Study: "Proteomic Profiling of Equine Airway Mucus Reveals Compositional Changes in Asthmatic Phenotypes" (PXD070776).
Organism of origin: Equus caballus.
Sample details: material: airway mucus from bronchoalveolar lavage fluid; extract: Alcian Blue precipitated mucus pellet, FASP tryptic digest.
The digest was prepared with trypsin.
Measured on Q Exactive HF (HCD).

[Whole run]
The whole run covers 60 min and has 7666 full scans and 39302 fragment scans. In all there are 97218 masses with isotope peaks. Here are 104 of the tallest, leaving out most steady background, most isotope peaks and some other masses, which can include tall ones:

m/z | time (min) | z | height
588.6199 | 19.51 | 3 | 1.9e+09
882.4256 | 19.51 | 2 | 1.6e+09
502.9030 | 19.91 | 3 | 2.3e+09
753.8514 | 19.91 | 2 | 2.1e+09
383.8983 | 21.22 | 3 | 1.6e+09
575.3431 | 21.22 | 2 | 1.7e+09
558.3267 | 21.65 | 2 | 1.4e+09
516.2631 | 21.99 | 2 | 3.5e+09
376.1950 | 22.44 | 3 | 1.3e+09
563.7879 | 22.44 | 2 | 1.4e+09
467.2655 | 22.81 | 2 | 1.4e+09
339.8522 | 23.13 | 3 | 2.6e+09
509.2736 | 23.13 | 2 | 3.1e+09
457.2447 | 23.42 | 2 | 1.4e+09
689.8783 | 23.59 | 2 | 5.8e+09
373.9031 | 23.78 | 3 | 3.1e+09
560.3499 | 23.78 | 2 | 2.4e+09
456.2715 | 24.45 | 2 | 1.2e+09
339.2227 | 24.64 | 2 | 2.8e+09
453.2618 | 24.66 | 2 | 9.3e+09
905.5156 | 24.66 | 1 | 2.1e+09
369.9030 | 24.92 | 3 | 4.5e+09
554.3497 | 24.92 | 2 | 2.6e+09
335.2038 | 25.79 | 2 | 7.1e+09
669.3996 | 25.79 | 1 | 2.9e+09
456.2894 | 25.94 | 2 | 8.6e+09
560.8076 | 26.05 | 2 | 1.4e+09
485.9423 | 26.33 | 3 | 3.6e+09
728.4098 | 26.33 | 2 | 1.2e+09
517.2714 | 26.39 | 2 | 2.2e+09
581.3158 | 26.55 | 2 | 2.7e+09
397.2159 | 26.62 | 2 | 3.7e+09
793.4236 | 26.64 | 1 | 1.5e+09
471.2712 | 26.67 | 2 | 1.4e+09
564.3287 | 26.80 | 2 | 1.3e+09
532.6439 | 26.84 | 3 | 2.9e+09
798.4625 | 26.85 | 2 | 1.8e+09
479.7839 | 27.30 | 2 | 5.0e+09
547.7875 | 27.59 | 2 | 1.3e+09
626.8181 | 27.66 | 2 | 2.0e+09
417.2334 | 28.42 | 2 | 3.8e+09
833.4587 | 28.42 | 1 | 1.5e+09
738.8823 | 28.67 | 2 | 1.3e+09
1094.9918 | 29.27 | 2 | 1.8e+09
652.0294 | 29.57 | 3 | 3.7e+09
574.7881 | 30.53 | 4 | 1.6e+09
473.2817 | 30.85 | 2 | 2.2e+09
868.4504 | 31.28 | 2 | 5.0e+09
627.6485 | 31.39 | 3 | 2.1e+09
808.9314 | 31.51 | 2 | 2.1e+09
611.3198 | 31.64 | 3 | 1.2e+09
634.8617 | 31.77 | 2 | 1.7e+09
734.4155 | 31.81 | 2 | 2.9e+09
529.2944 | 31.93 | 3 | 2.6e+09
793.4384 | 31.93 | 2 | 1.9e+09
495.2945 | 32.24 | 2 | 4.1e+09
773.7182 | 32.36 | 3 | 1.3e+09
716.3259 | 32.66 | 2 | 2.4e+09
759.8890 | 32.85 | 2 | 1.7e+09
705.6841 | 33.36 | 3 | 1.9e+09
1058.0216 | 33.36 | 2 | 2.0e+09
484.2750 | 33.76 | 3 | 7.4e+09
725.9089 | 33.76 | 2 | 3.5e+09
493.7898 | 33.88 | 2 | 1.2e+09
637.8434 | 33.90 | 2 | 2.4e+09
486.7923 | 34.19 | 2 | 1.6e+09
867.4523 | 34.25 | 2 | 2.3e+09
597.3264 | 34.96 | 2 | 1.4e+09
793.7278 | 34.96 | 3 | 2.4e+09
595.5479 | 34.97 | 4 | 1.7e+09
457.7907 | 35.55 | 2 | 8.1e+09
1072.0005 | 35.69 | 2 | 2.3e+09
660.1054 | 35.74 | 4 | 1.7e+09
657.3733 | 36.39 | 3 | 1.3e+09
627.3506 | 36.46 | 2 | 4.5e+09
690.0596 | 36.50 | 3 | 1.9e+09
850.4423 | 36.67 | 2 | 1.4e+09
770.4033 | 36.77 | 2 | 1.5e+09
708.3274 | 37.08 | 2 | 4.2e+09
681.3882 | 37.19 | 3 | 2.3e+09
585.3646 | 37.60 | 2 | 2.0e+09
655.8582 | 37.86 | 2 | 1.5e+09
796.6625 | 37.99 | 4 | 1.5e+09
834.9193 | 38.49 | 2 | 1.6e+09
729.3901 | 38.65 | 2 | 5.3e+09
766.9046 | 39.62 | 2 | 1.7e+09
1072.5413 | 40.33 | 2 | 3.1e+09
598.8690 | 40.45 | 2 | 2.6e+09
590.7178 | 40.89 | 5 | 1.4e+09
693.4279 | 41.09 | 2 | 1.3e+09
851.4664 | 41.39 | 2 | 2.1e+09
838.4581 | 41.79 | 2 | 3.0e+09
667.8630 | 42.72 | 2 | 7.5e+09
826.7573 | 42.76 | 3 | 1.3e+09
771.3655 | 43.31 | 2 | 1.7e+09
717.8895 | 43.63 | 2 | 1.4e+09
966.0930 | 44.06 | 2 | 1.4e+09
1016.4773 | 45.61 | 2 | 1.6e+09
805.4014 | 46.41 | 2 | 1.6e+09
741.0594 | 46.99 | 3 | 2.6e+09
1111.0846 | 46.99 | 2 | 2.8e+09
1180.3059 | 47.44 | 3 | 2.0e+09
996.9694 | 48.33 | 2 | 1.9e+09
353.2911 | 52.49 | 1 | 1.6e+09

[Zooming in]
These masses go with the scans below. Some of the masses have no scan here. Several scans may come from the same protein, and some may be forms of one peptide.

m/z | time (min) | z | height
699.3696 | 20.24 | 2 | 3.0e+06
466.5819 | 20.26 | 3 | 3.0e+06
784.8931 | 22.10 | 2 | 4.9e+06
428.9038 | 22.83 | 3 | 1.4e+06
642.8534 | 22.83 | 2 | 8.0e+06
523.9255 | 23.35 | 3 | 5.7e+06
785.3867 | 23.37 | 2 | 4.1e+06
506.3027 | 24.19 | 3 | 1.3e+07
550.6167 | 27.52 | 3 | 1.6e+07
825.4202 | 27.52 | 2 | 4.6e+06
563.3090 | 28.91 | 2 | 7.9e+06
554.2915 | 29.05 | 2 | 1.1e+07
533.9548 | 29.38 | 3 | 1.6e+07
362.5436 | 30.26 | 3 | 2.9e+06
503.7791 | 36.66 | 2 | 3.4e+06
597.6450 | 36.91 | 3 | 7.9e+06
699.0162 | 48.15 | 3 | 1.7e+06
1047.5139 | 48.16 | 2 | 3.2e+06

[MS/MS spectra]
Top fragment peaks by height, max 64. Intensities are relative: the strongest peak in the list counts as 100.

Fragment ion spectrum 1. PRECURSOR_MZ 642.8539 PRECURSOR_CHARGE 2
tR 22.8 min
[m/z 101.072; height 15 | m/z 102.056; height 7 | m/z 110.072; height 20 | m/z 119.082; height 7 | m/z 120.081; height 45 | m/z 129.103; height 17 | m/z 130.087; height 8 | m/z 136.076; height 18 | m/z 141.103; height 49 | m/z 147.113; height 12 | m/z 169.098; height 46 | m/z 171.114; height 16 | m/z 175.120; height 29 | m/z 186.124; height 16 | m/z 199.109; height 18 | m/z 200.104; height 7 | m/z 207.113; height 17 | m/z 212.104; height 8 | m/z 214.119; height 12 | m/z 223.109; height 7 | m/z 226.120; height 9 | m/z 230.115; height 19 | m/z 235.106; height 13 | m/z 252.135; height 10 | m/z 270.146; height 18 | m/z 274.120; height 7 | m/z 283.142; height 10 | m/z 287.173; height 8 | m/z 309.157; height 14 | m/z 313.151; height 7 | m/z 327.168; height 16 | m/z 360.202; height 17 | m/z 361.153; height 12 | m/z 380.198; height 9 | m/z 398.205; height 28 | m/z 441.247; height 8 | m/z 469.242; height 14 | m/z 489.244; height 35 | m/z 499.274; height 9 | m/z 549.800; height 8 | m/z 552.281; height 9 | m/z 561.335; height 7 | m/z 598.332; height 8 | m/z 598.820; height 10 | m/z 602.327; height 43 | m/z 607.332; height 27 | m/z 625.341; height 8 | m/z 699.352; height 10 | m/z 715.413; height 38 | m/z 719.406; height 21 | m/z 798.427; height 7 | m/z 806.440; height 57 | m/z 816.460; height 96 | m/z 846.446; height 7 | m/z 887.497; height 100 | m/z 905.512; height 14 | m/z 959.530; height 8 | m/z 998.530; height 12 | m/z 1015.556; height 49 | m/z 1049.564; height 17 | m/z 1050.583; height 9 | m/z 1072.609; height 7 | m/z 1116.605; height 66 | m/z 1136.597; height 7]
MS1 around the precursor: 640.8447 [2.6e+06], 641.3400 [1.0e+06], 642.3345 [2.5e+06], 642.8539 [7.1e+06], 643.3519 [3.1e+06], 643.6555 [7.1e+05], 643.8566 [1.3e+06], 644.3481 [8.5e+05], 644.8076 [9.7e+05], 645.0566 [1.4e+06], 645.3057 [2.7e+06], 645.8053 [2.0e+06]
Best match: APTQATLIEANR, probability 99%
Source protein: Formin like 1 (FMNL1, A0A9L0RDW2)
Matched peaks: 887.50 is y8, 816.46 is y7, 1116.61 is y10, 1015.56 is y9, 141.10 is a2, 169.10 is b2, 602.33 is y5, 715.41 is y6, 489.24 is y4, 175.12 is y1, 398.21 is b4, 607.33 is y11²⁺, 230.12 is internal TQ, 199.11 is internal PT, 270.15 is b3, 360.20 is y3, 327.17 is internal PTQ, 171.11 is internal PT-CO, 101.07 is imm. Q, 469.24 is b5, 309.16 is internal PTQ-H2O, 998.53 is y9-NH3, 252.14 is b3-H2O, 598.82 is y11-NH3²⁺, 380.20 is b4-H2O, 499.27 is y9-H2O²⁺, 552.28 is b6-H2O, 549.80 is y10-H2O²⁺, 441.25 is a5, 212.10 is internal TQ-H2O, 598.33 is y11-H2O²⁺, 200.10 is internal QA, 102.06 is imm. E

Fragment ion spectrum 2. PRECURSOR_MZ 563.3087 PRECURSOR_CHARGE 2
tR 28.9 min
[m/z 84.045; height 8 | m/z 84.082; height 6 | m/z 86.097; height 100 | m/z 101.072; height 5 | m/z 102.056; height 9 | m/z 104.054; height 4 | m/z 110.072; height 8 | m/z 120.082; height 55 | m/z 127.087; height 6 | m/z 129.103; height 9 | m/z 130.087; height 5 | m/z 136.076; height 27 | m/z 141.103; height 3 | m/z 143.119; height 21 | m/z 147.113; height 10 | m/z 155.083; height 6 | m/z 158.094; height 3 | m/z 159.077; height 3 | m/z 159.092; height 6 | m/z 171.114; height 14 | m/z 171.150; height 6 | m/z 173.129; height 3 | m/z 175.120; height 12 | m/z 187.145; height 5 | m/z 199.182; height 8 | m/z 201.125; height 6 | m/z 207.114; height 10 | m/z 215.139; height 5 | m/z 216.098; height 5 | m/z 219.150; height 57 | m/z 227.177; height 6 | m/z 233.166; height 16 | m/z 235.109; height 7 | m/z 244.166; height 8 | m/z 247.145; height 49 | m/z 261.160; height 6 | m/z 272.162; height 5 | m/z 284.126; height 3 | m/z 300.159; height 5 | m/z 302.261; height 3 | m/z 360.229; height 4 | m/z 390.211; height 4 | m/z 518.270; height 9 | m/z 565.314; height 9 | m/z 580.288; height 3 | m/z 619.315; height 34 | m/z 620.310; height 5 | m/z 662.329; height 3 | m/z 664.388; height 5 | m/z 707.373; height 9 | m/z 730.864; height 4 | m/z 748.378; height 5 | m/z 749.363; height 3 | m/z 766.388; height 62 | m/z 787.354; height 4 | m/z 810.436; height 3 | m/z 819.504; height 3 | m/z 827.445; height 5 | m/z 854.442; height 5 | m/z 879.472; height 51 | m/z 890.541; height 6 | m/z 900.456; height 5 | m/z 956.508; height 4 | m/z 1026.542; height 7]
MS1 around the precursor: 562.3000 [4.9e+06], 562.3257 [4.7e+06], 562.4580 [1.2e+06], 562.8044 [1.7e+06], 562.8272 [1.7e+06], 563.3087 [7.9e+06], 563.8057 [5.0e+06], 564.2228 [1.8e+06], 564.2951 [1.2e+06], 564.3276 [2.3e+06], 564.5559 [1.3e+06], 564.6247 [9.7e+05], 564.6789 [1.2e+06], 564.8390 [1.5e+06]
Best match: VFIFTQQSR, probability 99%
Source protein: Integrin subunit alpha X (ITGAX, A0A9L0RAV4)
Matched peaks: 86.10 is imm. L/I, 766.39 is y6, 219.15 is a2, 120.08 is imm. F, 879.47 is y7, 247.15 is b2, 619.32 is y5, 233.17 is internal FI-CO, 175.12 is y1, 518.27 is y4, 84.05 is imm. Q-NH3, 1026.54 is y8, 261.16 is internal FI, 216.10 is internal QS, 101.07 is imm. Q, 748.38 is y6-H2O, 390.21 is y3, 360.23 is b3, 749.36 is y6-NH3, 158.09 is y1-NH3

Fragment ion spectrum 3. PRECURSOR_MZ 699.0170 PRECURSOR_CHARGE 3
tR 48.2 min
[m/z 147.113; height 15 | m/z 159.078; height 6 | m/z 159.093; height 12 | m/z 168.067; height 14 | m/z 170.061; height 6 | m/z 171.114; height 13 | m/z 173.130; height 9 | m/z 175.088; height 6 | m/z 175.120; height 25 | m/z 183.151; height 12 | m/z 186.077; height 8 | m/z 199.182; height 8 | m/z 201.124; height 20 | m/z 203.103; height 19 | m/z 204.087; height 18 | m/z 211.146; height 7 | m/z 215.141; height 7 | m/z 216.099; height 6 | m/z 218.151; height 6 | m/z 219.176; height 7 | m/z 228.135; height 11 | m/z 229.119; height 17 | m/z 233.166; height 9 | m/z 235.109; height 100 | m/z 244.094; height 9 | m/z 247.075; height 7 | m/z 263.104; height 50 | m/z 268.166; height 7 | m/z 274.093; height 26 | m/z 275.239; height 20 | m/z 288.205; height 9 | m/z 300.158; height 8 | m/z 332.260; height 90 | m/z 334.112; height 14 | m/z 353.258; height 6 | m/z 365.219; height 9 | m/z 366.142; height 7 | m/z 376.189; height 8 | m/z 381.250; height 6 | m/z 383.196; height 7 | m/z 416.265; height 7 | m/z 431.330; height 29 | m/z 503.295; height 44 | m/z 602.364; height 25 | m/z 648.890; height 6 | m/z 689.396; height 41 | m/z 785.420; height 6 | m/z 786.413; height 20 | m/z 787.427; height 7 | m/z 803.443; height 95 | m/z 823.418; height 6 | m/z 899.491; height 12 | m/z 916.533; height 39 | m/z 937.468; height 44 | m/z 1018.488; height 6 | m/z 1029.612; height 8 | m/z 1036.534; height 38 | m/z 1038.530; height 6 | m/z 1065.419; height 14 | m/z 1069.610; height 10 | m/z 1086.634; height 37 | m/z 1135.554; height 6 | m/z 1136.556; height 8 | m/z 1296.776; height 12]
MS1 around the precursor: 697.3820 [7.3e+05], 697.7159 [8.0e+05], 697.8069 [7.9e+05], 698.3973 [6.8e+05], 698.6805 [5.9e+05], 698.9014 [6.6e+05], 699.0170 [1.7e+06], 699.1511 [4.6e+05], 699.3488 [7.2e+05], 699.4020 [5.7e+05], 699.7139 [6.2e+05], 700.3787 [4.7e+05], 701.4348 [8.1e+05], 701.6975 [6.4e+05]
Best match: DFMDSSDPLGLLNSVSQLR isolated at M+1, probability 99%
Source protein: Integrin subunit alpha X (ITGAX, A0A9L0RAV4)
Matched peaks: 235.11 is a2, 803.44 is y7, 263.10 is b2, 503.30 is y4, 689.40 is y6, 916.53 is y8, 1086.63 is y10, 602.36 is y5, 175.12 is y1, 786.41 is y7-NH3, 1065.42 is b10, 171.11 is internal LG, 183.15 is internal PL-CO, 1296.78 is y12, 899.49 is y8-NH3, 228.14 is internal LN, 1069.61 is y10-NH3, 288.21 is y2, 1029.61 is y9, 416.27 is y3, 211.15 is internal PL, 383.20 is internal DPLG, 268.17 is internal PLG, 247.08 is internal MD, 648.89 is y12²⁺, 381.25 is internal PLGL, 216.10 is internal SQ

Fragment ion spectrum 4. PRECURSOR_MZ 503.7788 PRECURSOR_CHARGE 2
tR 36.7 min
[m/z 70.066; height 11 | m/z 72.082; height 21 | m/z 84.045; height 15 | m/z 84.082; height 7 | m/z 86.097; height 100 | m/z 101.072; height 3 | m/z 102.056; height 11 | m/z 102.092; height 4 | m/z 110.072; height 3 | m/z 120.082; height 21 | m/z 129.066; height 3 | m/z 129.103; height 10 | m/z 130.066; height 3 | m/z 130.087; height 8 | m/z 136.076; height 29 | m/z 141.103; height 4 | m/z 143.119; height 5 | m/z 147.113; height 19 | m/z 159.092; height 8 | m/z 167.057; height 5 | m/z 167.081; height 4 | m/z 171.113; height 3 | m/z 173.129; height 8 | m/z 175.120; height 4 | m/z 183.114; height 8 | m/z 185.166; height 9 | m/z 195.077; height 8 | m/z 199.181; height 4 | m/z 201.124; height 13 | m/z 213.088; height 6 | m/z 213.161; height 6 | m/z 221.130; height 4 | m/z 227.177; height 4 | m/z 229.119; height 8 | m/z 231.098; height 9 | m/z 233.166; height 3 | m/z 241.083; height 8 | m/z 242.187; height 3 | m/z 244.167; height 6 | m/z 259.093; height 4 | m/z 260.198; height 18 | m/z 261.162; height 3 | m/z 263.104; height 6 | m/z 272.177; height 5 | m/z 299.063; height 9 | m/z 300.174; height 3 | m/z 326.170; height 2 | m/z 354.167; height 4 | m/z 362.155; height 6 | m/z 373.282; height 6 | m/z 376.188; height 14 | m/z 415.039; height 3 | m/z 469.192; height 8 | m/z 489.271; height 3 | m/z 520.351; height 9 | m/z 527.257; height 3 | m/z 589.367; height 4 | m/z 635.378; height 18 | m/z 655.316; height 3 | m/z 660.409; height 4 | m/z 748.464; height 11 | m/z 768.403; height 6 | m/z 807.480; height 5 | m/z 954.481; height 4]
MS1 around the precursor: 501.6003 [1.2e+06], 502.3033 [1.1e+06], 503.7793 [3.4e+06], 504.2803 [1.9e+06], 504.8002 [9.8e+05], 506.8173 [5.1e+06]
Best match: EELDFILK, probability 99%
Source protein: Integrin subunit alpha X (ITGAX, A0A9L0RAV4)
Matched peaks: 86.10 is imm. L/I, 120.08 is imm. F, 147.11 is y1, 260.20 is y2, 635.38 is y5, 84.05 is imm. E-H2O, 376.19 is internal LDF, 201.12 is internal LD-CO, 102.06 is a1, 748.46 is y6, 129.10 is y1-H2O, 520.35 is y4, 231.10 is a2, 241.08 is b2-H2O, 229.12 is internal LD, 130.09 is y1-NH3, 469.19 is b4-H2O, 84.08 is imm. K-NH3, 263.10 is internal DF, 373.28 is y3, 199.18 is internal IL-CO, 259.09 is b2, 354.17 is b3-H2O, 227.18 is internal IL, 233.17 is internal FI-CO, 261.16 is internal FI, 489.27 is internal LDFI, 242.19 is y2-H2O

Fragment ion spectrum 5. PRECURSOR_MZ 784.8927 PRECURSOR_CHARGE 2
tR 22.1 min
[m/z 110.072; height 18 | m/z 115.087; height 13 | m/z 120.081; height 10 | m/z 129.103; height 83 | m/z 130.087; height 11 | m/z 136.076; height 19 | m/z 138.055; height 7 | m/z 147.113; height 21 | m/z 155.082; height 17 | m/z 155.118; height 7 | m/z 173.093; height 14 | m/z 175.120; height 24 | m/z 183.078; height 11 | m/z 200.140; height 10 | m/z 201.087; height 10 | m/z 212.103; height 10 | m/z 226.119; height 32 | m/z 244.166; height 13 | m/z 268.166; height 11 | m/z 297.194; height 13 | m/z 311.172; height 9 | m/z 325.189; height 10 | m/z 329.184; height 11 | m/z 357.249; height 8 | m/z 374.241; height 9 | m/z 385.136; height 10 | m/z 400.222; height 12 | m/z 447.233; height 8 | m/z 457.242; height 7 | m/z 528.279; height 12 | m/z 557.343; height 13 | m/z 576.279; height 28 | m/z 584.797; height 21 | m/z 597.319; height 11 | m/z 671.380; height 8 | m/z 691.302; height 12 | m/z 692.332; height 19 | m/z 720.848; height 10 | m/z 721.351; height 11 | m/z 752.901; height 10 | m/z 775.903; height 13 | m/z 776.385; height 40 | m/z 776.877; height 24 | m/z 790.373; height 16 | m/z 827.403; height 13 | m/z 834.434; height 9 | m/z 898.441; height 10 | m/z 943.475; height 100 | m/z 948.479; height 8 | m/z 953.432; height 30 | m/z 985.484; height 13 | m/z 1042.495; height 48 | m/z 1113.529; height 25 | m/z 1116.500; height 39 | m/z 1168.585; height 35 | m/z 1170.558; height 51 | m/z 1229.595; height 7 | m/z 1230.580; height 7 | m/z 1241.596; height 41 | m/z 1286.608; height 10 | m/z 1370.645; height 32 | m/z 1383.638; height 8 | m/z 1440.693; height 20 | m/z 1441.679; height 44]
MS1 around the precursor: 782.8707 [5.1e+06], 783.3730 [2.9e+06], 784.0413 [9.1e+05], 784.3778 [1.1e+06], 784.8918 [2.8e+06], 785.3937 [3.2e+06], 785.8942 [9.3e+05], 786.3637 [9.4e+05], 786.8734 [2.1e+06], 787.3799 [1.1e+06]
Best match: KGPGLYYVDENGTR, probability 99%
Source protein: Proteasome subunit beta (PSMB8, A0A1W1GCL7)
Matched peaks: 776.39 is prec-NH3²⁺, 1116.50 is y9, 953.43 is y8, 576.28 is y5, 175.12 is y1, 1440.69 is y13, 136.08 is imm. Y, 692.33 is y12²⁺, 790.37 is y7, 775.90 is prec-H2O²⁺, 691.30 is y6, 721.35 is y13²⁺ iso1, 268.17 is internal PGL, 1286.61 is y11, 212.10 is internal GPG, 720.85 is y13²⁺, 325.19 is internal GPGL, 1383.64 is y12, 447.23 is y4, 1229.60 is y10

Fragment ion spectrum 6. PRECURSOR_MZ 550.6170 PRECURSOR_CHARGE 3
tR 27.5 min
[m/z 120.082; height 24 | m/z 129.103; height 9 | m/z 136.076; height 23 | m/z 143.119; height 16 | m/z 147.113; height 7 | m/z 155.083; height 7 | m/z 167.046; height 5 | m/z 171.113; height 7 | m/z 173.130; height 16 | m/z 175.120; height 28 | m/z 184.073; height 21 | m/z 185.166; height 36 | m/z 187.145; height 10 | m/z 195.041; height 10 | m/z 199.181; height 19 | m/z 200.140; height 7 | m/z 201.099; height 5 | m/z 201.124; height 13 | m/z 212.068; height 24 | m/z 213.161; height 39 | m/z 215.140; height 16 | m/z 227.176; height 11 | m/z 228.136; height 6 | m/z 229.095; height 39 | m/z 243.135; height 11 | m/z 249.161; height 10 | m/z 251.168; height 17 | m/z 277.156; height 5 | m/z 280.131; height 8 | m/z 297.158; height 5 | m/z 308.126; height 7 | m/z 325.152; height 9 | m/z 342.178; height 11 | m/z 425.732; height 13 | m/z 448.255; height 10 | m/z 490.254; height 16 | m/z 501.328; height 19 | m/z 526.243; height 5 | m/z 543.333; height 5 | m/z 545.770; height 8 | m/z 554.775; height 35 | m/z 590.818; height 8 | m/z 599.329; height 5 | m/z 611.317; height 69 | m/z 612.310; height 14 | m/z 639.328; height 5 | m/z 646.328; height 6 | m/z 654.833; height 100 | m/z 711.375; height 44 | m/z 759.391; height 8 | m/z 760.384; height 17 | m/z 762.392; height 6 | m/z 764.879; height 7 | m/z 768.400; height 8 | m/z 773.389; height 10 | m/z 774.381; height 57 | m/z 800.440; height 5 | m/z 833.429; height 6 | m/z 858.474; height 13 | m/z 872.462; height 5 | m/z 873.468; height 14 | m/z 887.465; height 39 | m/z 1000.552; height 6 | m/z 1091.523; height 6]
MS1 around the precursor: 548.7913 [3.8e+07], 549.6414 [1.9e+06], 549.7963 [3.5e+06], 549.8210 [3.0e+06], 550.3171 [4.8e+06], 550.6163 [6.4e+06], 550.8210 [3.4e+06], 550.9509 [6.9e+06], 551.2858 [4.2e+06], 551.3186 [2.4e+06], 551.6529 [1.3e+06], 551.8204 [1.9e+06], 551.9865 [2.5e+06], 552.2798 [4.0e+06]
Best match: NNLSIEEAYDLGRR, probability 99%
Source protein: Proteasome subunit beta (PSMB8, A0A1W1GCL7)
Matched peaks: 654.83 is y11²⁺, 611.32 is y10²⁺, 711.38 is y12²⁺, 229.10 is b2, 554.78 is y9²⁺, 175.12 is y1, 212.07 is b2-NH3, 136.08 is imm. Y, 501.33 is y4, 251.17 is y4²⁺, 173.13 is internal LS-CO, 215.14 is internal IE-CO, 143.12 is internal LG-CO, 490.25 is y8²⁺, 201.12 is internal LS, 425.73 is y7²⁺, 243.14 is internal IE, 342.18 is b3, 325.15 is b3-NH3, 545.77 is y9-H2O²⁺, 759.39 is y13-H2O²⁺, 768.40 is y13²⁺, 200.14 is internal NL-CO, 171.11 is internal LG, 1091.52 is y9-NH3, 833.43 is y7-NH3, 228.14 is internal NL, 762.39 is y6-NH3, 201.10 is a2, 599.33 is y5-NH3

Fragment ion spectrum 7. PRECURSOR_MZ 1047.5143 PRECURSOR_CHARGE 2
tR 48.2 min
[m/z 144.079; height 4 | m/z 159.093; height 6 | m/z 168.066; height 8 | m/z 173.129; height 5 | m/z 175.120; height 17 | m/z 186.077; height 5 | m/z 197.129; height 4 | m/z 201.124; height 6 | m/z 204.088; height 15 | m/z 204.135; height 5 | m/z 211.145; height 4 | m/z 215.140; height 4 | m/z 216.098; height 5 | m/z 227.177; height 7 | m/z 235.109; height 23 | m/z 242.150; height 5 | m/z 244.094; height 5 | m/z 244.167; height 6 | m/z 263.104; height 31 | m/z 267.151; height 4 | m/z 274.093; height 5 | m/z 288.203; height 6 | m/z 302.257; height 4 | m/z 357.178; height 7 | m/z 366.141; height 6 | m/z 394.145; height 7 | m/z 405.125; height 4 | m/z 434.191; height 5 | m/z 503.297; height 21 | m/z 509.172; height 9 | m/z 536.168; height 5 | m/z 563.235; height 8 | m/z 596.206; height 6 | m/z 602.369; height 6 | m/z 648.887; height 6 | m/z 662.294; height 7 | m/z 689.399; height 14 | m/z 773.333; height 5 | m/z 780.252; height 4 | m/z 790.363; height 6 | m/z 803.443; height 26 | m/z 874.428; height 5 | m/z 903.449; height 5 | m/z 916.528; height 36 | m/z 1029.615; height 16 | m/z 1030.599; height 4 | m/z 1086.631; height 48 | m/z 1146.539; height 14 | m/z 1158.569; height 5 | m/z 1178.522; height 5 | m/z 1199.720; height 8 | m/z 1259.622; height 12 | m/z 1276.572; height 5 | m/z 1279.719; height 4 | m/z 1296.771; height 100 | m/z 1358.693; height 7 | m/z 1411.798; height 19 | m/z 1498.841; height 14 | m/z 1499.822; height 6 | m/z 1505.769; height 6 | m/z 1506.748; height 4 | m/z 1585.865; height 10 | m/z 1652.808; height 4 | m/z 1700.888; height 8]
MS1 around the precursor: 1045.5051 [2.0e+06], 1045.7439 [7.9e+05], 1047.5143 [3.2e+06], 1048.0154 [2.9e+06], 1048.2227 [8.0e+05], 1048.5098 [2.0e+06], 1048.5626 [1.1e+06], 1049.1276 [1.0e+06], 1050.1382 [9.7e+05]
Best match: DFMDSSDPLGLLNSVSQLR, probability 99%
Source protein: Integrin subunit alpha X (ITGAX, A0A9L0RAV4)
Matched peaks: 1296.77 is y12, 1086.63 is y10, 916.53 is y8, 263.10 is b2, 803.44 is y7, 235.11 is a2, 503.30 is y4, 1411.80 is y13, 175.12 is y1, 1029.62 is y9, 689.40 is y6, 1498.84 is y14, 1585.87 is y15, 509.17 is b4, 1700.89 is y16, 1199.72 is y11, 394.15 is b3, 227.18 is internal LL, 602.37 is y5, 648.89 is y12²⁺, 288.20 is y2, 596.21 is b5, 216.10 is internal SQ, 242.15 is internal QL, 211.15 is internal PL, 780.25 is b7-H2O, 405.13 is internal DSSD

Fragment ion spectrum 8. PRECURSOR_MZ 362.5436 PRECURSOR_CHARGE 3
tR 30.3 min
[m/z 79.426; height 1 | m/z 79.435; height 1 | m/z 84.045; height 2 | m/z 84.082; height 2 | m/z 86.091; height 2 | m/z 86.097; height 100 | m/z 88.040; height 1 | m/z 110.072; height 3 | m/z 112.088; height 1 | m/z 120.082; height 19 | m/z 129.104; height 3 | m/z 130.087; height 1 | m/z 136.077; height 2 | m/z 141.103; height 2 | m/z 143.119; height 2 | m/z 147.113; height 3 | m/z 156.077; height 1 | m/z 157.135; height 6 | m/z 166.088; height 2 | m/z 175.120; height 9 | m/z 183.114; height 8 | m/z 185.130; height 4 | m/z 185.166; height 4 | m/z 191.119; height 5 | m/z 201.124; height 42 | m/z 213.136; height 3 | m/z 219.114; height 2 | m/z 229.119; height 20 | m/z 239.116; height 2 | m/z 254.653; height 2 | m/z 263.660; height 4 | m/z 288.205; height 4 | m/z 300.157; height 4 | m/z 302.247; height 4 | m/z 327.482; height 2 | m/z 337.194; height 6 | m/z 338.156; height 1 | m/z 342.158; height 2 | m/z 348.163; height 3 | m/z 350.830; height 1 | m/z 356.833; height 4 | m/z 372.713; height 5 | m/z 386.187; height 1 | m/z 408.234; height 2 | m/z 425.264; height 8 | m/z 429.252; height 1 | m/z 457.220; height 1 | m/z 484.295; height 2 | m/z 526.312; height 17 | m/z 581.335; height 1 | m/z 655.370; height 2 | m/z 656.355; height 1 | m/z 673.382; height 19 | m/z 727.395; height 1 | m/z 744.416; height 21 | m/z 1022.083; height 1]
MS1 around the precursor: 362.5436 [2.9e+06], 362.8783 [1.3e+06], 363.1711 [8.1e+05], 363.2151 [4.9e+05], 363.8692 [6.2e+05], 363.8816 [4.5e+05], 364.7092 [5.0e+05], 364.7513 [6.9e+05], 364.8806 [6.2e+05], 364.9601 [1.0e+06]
Best match: LDLAFTHLR, probability 99%
Source protein: CD180 antigen (CD180, F7AY03)
Matched peaks: 86.10 is imm. L/I, 201.12 is a2, 744.42 is y6, 229.12 is b2, 120.08 is imm. F, 673.38 is y5, 526.31 is y4, 175.12 is y1, 425.26 is y3, 157.14 is internal LA-CO, 337.19 is y5²⁺, 372.71 is y6²⁺, 191.12 is internal AF-CO, 300.16 is internal DLA, 288.21 is y2, 185.13 is internal LA, 263.66 is y4²⁺, 110.07 is imm. H, 213.14 is y3²⁺, 408.23 is y3-NH3, 239.12 is internal TH, 254.65 is y4-H2O²⁺, 655.37 is y5-H2O, 219.11 is internal AF, 88.04 is imm. D, 727.40 is y6-NH3, 656.36 is y5-NH3, 457.22 is internal AFTH, 429.25 is y7²⁺, 112.09 is imm. R-NH3, 386.19 is internal FTH

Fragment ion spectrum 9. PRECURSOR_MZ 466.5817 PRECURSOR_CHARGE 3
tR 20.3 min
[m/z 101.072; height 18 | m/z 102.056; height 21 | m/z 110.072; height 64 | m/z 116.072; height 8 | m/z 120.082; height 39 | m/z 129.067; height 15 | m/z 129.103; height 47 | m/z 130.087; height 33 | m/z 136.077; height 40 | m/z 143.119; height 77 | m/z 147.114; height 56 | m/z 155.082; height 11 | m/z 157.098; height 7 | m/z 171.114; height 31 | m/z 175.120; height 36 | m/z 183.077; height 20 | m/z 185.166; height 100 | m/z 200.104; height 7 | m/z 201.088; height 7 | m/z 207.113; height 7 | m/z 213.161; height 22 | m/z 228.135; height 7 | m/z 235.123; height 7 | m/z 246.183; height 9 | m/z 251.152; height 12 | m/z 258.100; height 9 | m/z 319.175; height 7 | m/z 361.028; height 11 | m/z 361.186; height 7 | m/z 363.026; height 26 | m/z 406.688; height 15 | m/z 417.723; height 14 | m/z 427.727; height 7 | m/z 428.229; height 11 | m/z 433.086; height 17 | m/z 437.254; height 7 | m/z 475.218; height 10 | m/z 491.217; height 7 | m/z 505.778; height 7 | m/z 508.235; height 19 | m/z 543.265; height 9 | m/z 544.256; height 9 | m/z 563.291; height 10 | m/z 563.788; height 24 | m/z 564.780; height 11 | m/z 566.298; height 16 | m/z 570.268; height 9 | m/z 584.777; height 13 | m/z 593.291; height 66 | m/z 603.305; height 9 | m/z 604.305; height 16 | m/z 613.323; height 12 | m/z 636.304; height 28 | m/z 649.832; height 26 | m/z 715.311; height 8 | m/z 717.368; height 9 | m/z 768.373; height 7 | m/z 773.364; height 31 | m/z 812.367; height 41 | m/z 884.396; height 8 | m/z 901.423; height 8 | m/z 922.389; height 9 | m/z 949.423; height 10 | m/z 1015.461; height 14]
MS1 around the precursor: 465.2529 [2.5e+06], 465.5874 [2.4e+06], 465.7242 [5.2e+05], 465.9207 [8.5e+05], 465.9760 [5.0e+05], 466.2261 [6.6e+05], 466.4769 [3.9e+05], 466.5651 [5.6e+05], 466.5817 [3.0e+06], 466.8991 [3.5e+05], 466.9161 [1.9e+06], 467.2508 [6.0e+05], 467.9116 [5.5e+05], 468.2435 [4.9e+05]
Best match: VLGLNQHC[Carbamidomethyl]ETVK, probability 99%
Source protein: Integrin subunit alpha X (ITGAX, A0A9L0RAV4)
Matched peaks: 185.17 is a2, 593.29 is y10²⁺, 110.07 is imm. H, 147.11 is y1, 129.10 is y1-H2O, 130.09 is y1-NH3, 773.36 is y6, 636.30 is y5, 649.83 is y11²⁺, 213.16 is b2, 102.06 is imm. E, 508.24 is y8²⁺, 101.07 is imm. Q, 1015.46 is y8, 584.78 is y10-NH3²⁺, 564.78 is y9²⁺, 246.18 is y2, 901.42 is y7, 884.40 is y7-NH3

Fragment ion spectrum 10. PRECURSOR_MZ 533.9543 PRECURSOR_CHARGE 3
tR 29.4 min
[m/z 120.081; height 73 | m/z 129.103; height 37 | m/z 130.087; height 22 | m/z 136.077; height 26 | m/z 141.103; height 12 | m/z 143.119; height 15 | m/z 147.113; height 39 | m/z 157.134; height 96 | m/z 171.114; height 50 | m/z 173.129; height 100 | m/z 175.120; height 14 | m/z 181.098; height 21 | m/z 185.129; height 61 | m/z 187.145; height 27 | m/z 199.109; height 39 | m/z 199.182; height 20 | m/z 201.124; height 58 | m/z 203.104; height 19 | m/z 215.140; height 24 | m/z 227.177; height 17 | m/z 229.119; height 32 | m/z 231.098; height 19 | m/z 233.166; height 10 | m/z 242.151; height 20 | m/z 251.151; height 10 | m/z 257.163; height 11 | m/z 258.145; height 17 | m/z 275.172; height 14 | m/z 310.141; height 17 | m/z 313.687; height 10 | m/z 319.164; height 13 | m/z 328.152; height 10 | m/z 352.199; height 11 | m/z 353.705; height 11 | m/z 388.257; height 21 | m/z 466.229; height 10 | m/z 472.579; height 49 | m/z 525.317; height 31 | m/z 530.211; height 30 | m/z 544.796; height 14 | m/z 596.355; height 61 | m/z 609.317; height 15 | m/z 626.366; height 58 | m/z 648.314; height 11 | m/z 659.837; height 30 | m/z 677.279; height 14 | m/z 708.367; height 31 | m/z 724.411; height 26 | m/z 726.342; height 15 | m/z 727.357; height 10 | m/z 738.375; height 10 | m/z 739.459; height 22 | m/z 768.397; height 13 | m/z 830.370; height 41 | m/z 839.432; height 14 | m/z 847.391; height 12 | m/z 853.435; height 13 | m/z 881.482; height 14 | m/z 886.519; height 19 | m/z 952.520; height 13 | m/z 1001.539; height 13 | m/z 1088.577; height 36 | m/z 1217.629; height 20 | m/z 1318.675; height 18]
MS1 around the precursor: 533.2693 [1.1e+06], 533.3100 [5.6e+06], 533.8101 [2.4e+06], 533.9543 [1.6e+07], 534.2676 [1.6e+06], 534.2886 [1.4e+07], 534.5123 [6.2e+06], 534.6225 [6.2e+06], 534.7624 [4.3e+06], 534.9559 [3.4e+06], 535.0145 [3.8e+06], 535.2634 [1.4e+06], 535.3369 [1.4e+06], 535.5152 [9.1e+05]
Best match: IAPTESDFLTHLQK, probability 99%
Source protein: Integrin subunit alpha X (ITGAX, A0A9L0RAV4)
Matched peaks: 157.13 is a2, 120.08 is imm. F, 185.13 is b2, 626.37 is y5, 171.11 is internal PT-CO, 472.58 is y12³⁺, 147.11 is y1, 199.11 is internal PT, 129.10 is y1-H2O, 1088.58 is y9, 525.32 is y4, 708.37 is y12²⁺, 530.21 is internal PTESD, 659.84 is y11²⁺, 187.15 is internal LT-CO, 215.14 is internal LT, 739.46 is y6, 130.09 is y1-NH3, 181.10 is internal PT-H2O, 388.26 is y3, 1217.63 is y10, 242.15 is internal LQ, 231.10 is internal TE, 886.52 is y7, 203.10 is internal TE-CO, 1318.68 is y11, 310.14 is internal PTE-H2O, 258.15 is y2-NH3, 609.32 is y10²⁺, 544.80 is y9²⁺, 275.17 is y2, 677.28 is internal PTESDF, 1001.54 is y8, 257.16 is y2-H2O, 352.20 is internal LTH, 313.69 is y5²⁺, 328.15 is internal PTE, 251.15 is internal HL

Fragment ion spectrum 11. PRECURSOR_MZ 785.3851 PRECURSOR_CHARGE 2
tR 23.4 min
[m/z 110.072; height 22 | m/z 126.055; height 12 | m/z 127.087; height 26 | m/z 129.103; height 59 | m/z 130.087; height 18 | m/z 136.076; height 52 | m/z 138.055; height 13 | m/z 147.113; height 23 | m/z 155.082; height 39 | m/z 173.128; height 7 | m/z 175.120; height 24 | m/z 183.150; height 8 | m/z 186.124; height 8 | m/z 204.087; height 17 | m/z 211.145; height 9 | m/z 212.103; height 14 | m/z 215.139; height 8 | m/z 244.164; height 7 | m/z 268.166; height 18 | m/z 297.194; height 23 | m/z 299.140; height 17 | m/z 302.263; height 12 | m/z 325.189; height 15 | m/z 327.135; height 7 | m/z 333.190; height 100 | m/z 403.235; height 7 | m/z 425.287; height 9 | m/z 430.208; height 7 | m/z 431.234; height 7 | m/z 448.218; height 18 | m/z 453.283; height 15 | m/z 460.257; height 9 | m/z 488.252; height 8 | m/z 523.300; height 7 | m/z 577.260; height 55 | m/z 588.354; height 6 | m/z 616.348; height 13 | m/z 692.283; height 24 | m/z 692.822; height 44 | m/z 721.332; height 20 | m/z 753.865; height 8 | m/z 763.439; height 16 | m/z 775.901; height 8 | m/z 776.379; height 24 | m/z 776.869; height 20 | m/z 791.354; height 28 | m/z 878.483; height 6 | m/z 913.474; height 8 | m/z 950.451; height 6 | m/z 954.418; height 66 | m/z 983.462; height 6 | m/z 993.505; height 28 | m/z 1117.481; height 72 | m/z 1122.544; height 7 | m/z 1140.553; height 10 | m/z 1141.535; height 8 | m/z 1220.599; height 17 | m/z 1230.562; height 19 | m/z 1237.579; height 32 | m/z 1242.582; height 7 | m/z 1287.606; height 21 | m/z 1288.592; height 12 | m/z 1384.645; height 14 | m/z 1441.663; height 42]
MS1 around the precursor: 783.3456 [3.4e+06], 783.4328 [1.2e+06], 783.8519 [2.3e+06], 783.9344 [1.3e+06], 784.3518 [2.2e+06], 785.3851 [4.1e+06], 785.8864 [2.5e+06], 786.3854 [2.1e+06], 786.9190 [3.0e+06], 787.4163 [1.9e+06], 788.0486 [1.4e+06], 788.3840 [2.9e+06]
Against scan 5, this peptide measures about 0.98 Da heavier. Shared peaks include that scan's y1. Moved by the same mass: that scan's y4 to 448.22, y5 to 577.26, y6 to 692.28, y7 to 791.35, y8 to 954.42.
Best match: KGPGLYYVDEN[Deamidated]GTR, probability 99%
Source protein: Proteasome subunit beta (PSMB8, A0A1W1GCL7)
Matched peaks: 333.19 is y3, 1117.48 is y9, 954.42 is y8, 577.26 is y5, 136.08 is imm. Y, 692.82 is y12²⁺, 1441.66 is y13, 155.08 is internal GP, 1237.58 is b11, 791.35 is y7, 993.51 is b9, 127.09 is internal GP-CO, 175.12 is y1, 776.38 is prec-H2O²⁺, 692.28 is y6, 1287.61 is y11, 776.87 is prec-NH3²⁺, 721.33 is y13²⁺, 1230.56 is y10, 448.22 is y4, 268.17 is internal PGL, 299.14 is internal YY-CO, 325.19 is internal GPGL, 453.28 is b5, 1384.65 is y12, 212.10 is internal GPG, 616.35 is b6, 425.29 is a5, 186.12 is b2, 488.25 is b9-H2O²⁺, 327.14 is internal YY, 430.21 is y4-H2O, 431.23 is b8-NH3²⁺, 1122.54 is b10, 878.48 is b8, 588.35 is a6

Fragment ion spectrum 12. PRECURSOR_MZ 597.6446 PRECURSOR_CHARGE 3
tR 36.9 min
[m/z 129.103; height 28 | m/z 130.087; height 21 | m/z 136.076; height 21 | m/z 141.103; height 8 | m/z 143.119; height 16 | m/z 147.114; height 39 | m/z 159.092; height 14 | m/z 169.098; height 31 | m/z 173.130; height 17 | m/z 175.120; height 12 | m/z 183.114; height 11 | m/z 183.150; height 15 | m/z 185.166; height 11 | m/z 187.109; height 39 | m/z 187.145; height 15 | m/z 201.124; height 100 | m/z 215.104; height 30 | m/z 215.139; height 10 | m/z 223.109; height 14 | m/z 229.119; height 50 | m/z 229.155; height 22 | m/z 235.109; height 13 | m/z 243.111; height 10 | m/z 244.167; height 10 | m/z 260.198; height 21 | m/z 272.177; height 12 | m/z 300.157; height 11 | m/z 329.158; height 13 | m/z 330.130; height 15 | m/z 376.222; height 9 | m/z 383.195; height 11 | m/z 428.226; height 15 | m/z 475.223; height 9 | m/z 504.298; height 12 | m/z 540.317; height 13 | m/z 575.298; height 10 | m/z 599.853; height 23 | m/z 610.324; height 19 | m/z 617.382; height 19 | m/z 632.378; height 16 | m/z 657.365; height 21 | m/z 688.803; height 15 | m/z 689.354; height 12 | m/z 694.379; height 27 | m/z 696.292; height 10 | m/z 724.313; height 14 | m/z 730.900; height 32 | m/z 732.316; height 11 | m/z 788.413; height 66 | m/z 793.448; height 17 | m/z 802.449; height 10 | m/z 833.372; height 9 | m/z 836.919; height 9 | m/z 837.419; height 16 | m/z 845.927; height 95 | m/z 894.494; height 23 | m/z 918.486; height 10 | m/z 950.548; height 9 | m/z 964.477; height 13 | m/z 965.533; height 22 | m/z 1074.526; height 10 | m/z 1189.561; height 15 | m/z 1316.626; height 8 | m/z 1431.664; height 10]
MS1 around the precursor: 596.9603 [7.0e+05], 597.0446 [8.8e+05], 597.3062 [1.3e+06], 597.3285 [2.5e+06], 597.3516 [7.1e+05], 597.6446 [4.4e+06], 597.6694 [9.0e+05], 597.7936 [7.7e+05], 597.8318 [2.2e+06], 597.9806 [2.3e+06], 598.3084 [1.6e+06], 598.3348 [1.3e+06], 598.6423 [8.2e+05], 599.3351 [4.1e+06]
Best match: VDDFDALRDIQNQLK isolated at M+1, probability 99%
Source protein: Integrin subunit alpha X (ITGAX, A0A9L0RAV4)
Matched peaks: 845.93 is y14²⁺, 788.41 is y13²⁺, 147.11 is y1, 187.11 is a2, 730.90 is y12²⁺, 215.10 is b2, 129.10 is y1-H2O, 599.85 is y10²⁺, 657.37 is y11²⁺, 130.09 is y1-NH3, 260.20 is y2, 837.42 is y14-NH3²⁺, 330.13 is b3, 300.16 is internal DAL, 836.92 is y14-H2O²⁺

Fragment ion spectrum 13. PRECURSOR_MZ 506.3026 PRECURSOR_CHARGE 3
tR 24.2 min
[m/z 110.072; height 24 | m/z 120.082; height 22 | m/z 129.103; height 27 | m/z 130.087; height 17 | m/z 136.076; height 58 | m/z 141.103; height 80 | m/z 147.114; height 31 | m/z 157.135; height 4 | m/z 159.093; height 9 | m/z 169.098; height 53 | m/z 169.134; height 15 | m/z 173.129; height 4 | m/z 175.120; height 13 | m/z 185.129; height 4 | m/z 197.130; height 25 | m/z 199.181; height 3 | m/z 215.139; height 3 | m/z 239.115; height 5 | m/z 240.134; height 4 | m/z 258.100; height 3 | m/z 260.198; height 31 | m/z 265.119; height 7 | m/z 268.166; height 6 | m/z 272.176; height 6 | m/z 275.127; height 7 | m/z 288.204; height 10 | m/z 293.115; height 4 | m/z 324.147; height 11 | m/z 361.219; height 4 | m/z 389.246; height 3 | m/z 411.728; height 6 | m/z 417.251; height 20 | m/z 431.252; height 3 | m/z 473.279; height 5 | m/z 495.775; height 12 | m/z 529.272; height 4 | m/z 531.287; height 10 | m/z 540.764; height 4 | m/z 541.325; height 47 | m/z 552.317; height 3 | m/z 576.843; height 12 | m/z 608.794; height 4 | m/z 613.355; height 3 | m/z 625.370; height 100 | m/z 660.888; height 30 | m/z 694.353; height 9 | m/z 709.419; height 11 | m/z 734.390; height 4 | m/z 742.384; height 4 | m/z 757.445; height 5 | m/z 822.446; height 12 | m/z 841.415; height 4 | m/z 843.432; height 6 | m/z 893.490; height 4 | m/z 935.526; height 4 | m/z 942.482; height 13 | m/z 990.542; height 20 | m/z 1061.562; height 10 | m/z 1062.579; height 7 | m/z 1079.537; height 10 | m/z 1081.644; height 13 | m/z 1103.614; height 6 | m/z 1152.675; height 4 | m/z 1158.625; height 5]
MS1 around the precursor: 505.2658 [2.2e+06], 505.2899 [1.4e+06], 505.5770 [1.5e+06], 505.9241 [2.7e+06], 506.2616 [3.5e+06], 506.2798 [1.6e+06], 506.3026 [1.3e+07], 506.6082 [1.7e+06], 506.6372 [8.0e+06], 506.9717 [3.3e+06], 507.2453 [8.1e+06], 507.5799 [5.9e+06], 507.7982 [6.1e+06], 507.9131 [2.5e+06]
Best match: VPAPAPARPSALELK, probability 99%
Source protein: Formin like 1 (FMNL1, A0A9L0RDW2)
Matched peaks: 625.37 is y12²⁺, 541.33 is y10²⁺, 260.20 is y2, 147.11 is y1, 660.89 is y13²⁺, 129.10 is y1-H2O, 197.13 is b2, 417.25 is y12³⁺, 130.09 is y1-NH3, 169.13 is a2, 1081.64 is y10, 576.84 is y11²⁺, 709.42 is y14²⁺, 268.17 is b3, 473.28 is y14³⁺, 757.45 is y7, 1152.68 is y11, 240.13 is internal APA

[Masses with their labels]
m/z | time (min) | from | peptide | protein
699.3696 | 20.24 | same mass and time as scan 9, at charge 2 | VLGLNQHC[Carbamidomethyl]ETVK | ITGAX
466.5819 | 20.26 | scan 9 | VLGLNQHC[Carbamidomethyl]ETVK | ITGAX
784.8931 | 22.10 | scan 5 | KGPGLYYVDENGTR | PSMB8
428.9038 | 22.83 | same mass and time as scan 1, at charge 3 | APTQATLIEANR | FMNL1
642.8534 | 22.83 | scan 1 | APTQATLIEANR | FMNL1
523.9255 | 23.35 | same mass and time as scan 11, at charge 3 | KGPGLYYVDEN[Deamidated]GTR | PSMB8
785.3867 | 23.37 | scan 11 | KGPGLYYVDEN[Deamidated]GTR | PSMB8
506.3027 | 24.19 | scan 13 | VPAPAPARPSALELK | FMNL1
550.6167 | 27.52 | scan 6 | NNLSIEEAYDLGRR | PSMB8
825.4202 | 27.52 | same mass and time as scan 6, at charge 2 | NNLSIEEAYDLGRR | PSMB8
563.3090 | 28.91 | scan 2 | VFIFTQQSR | ITGAX
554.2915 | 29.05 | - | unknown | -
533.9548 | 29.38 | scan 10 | IAPTESDFLTHLQK | ITGAX
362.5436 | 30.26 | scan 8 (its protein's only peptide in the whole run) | LDLAFTHLR | CD180 (rests on one peptide)
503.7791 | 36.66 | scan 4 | EELDFILK | ITGAX
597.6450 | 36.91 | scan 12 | VDDFDALRDIQNQLK isolated at M+1 | ITGAX
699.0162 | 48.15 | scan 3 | DFMDSSDPLGLLNSVSQLR isolated at M+1 | ITGAX
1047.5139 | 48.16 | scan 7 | DFMDSSDPLGLLNSVSQLR | ITGAX

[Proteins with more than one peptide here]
- Scans 1 and 13: 2 peptides of Formin like 1 (FMNL1, A0A9L0RDW2). These scans cover residues 468-482 and 707-718 of its 1108 residues.
- Scans 2, 3, 4, 7, 9, 10 and 12: 6 peptides of Integrin subunit alpha X (ITGAX, A0A9L0RAV4). These scans cover residues 273-291, 384-398, 501-509, 771-782, 1069-1082 and 1107-1114 of its 1227 residues.
- Scans 5, 6 and 11: 2 peptides of Proteasome subunit beta (PSMB8, A0A1W1GCL7). These scans cover residues 179-192 and 217-230 of its 276 residues.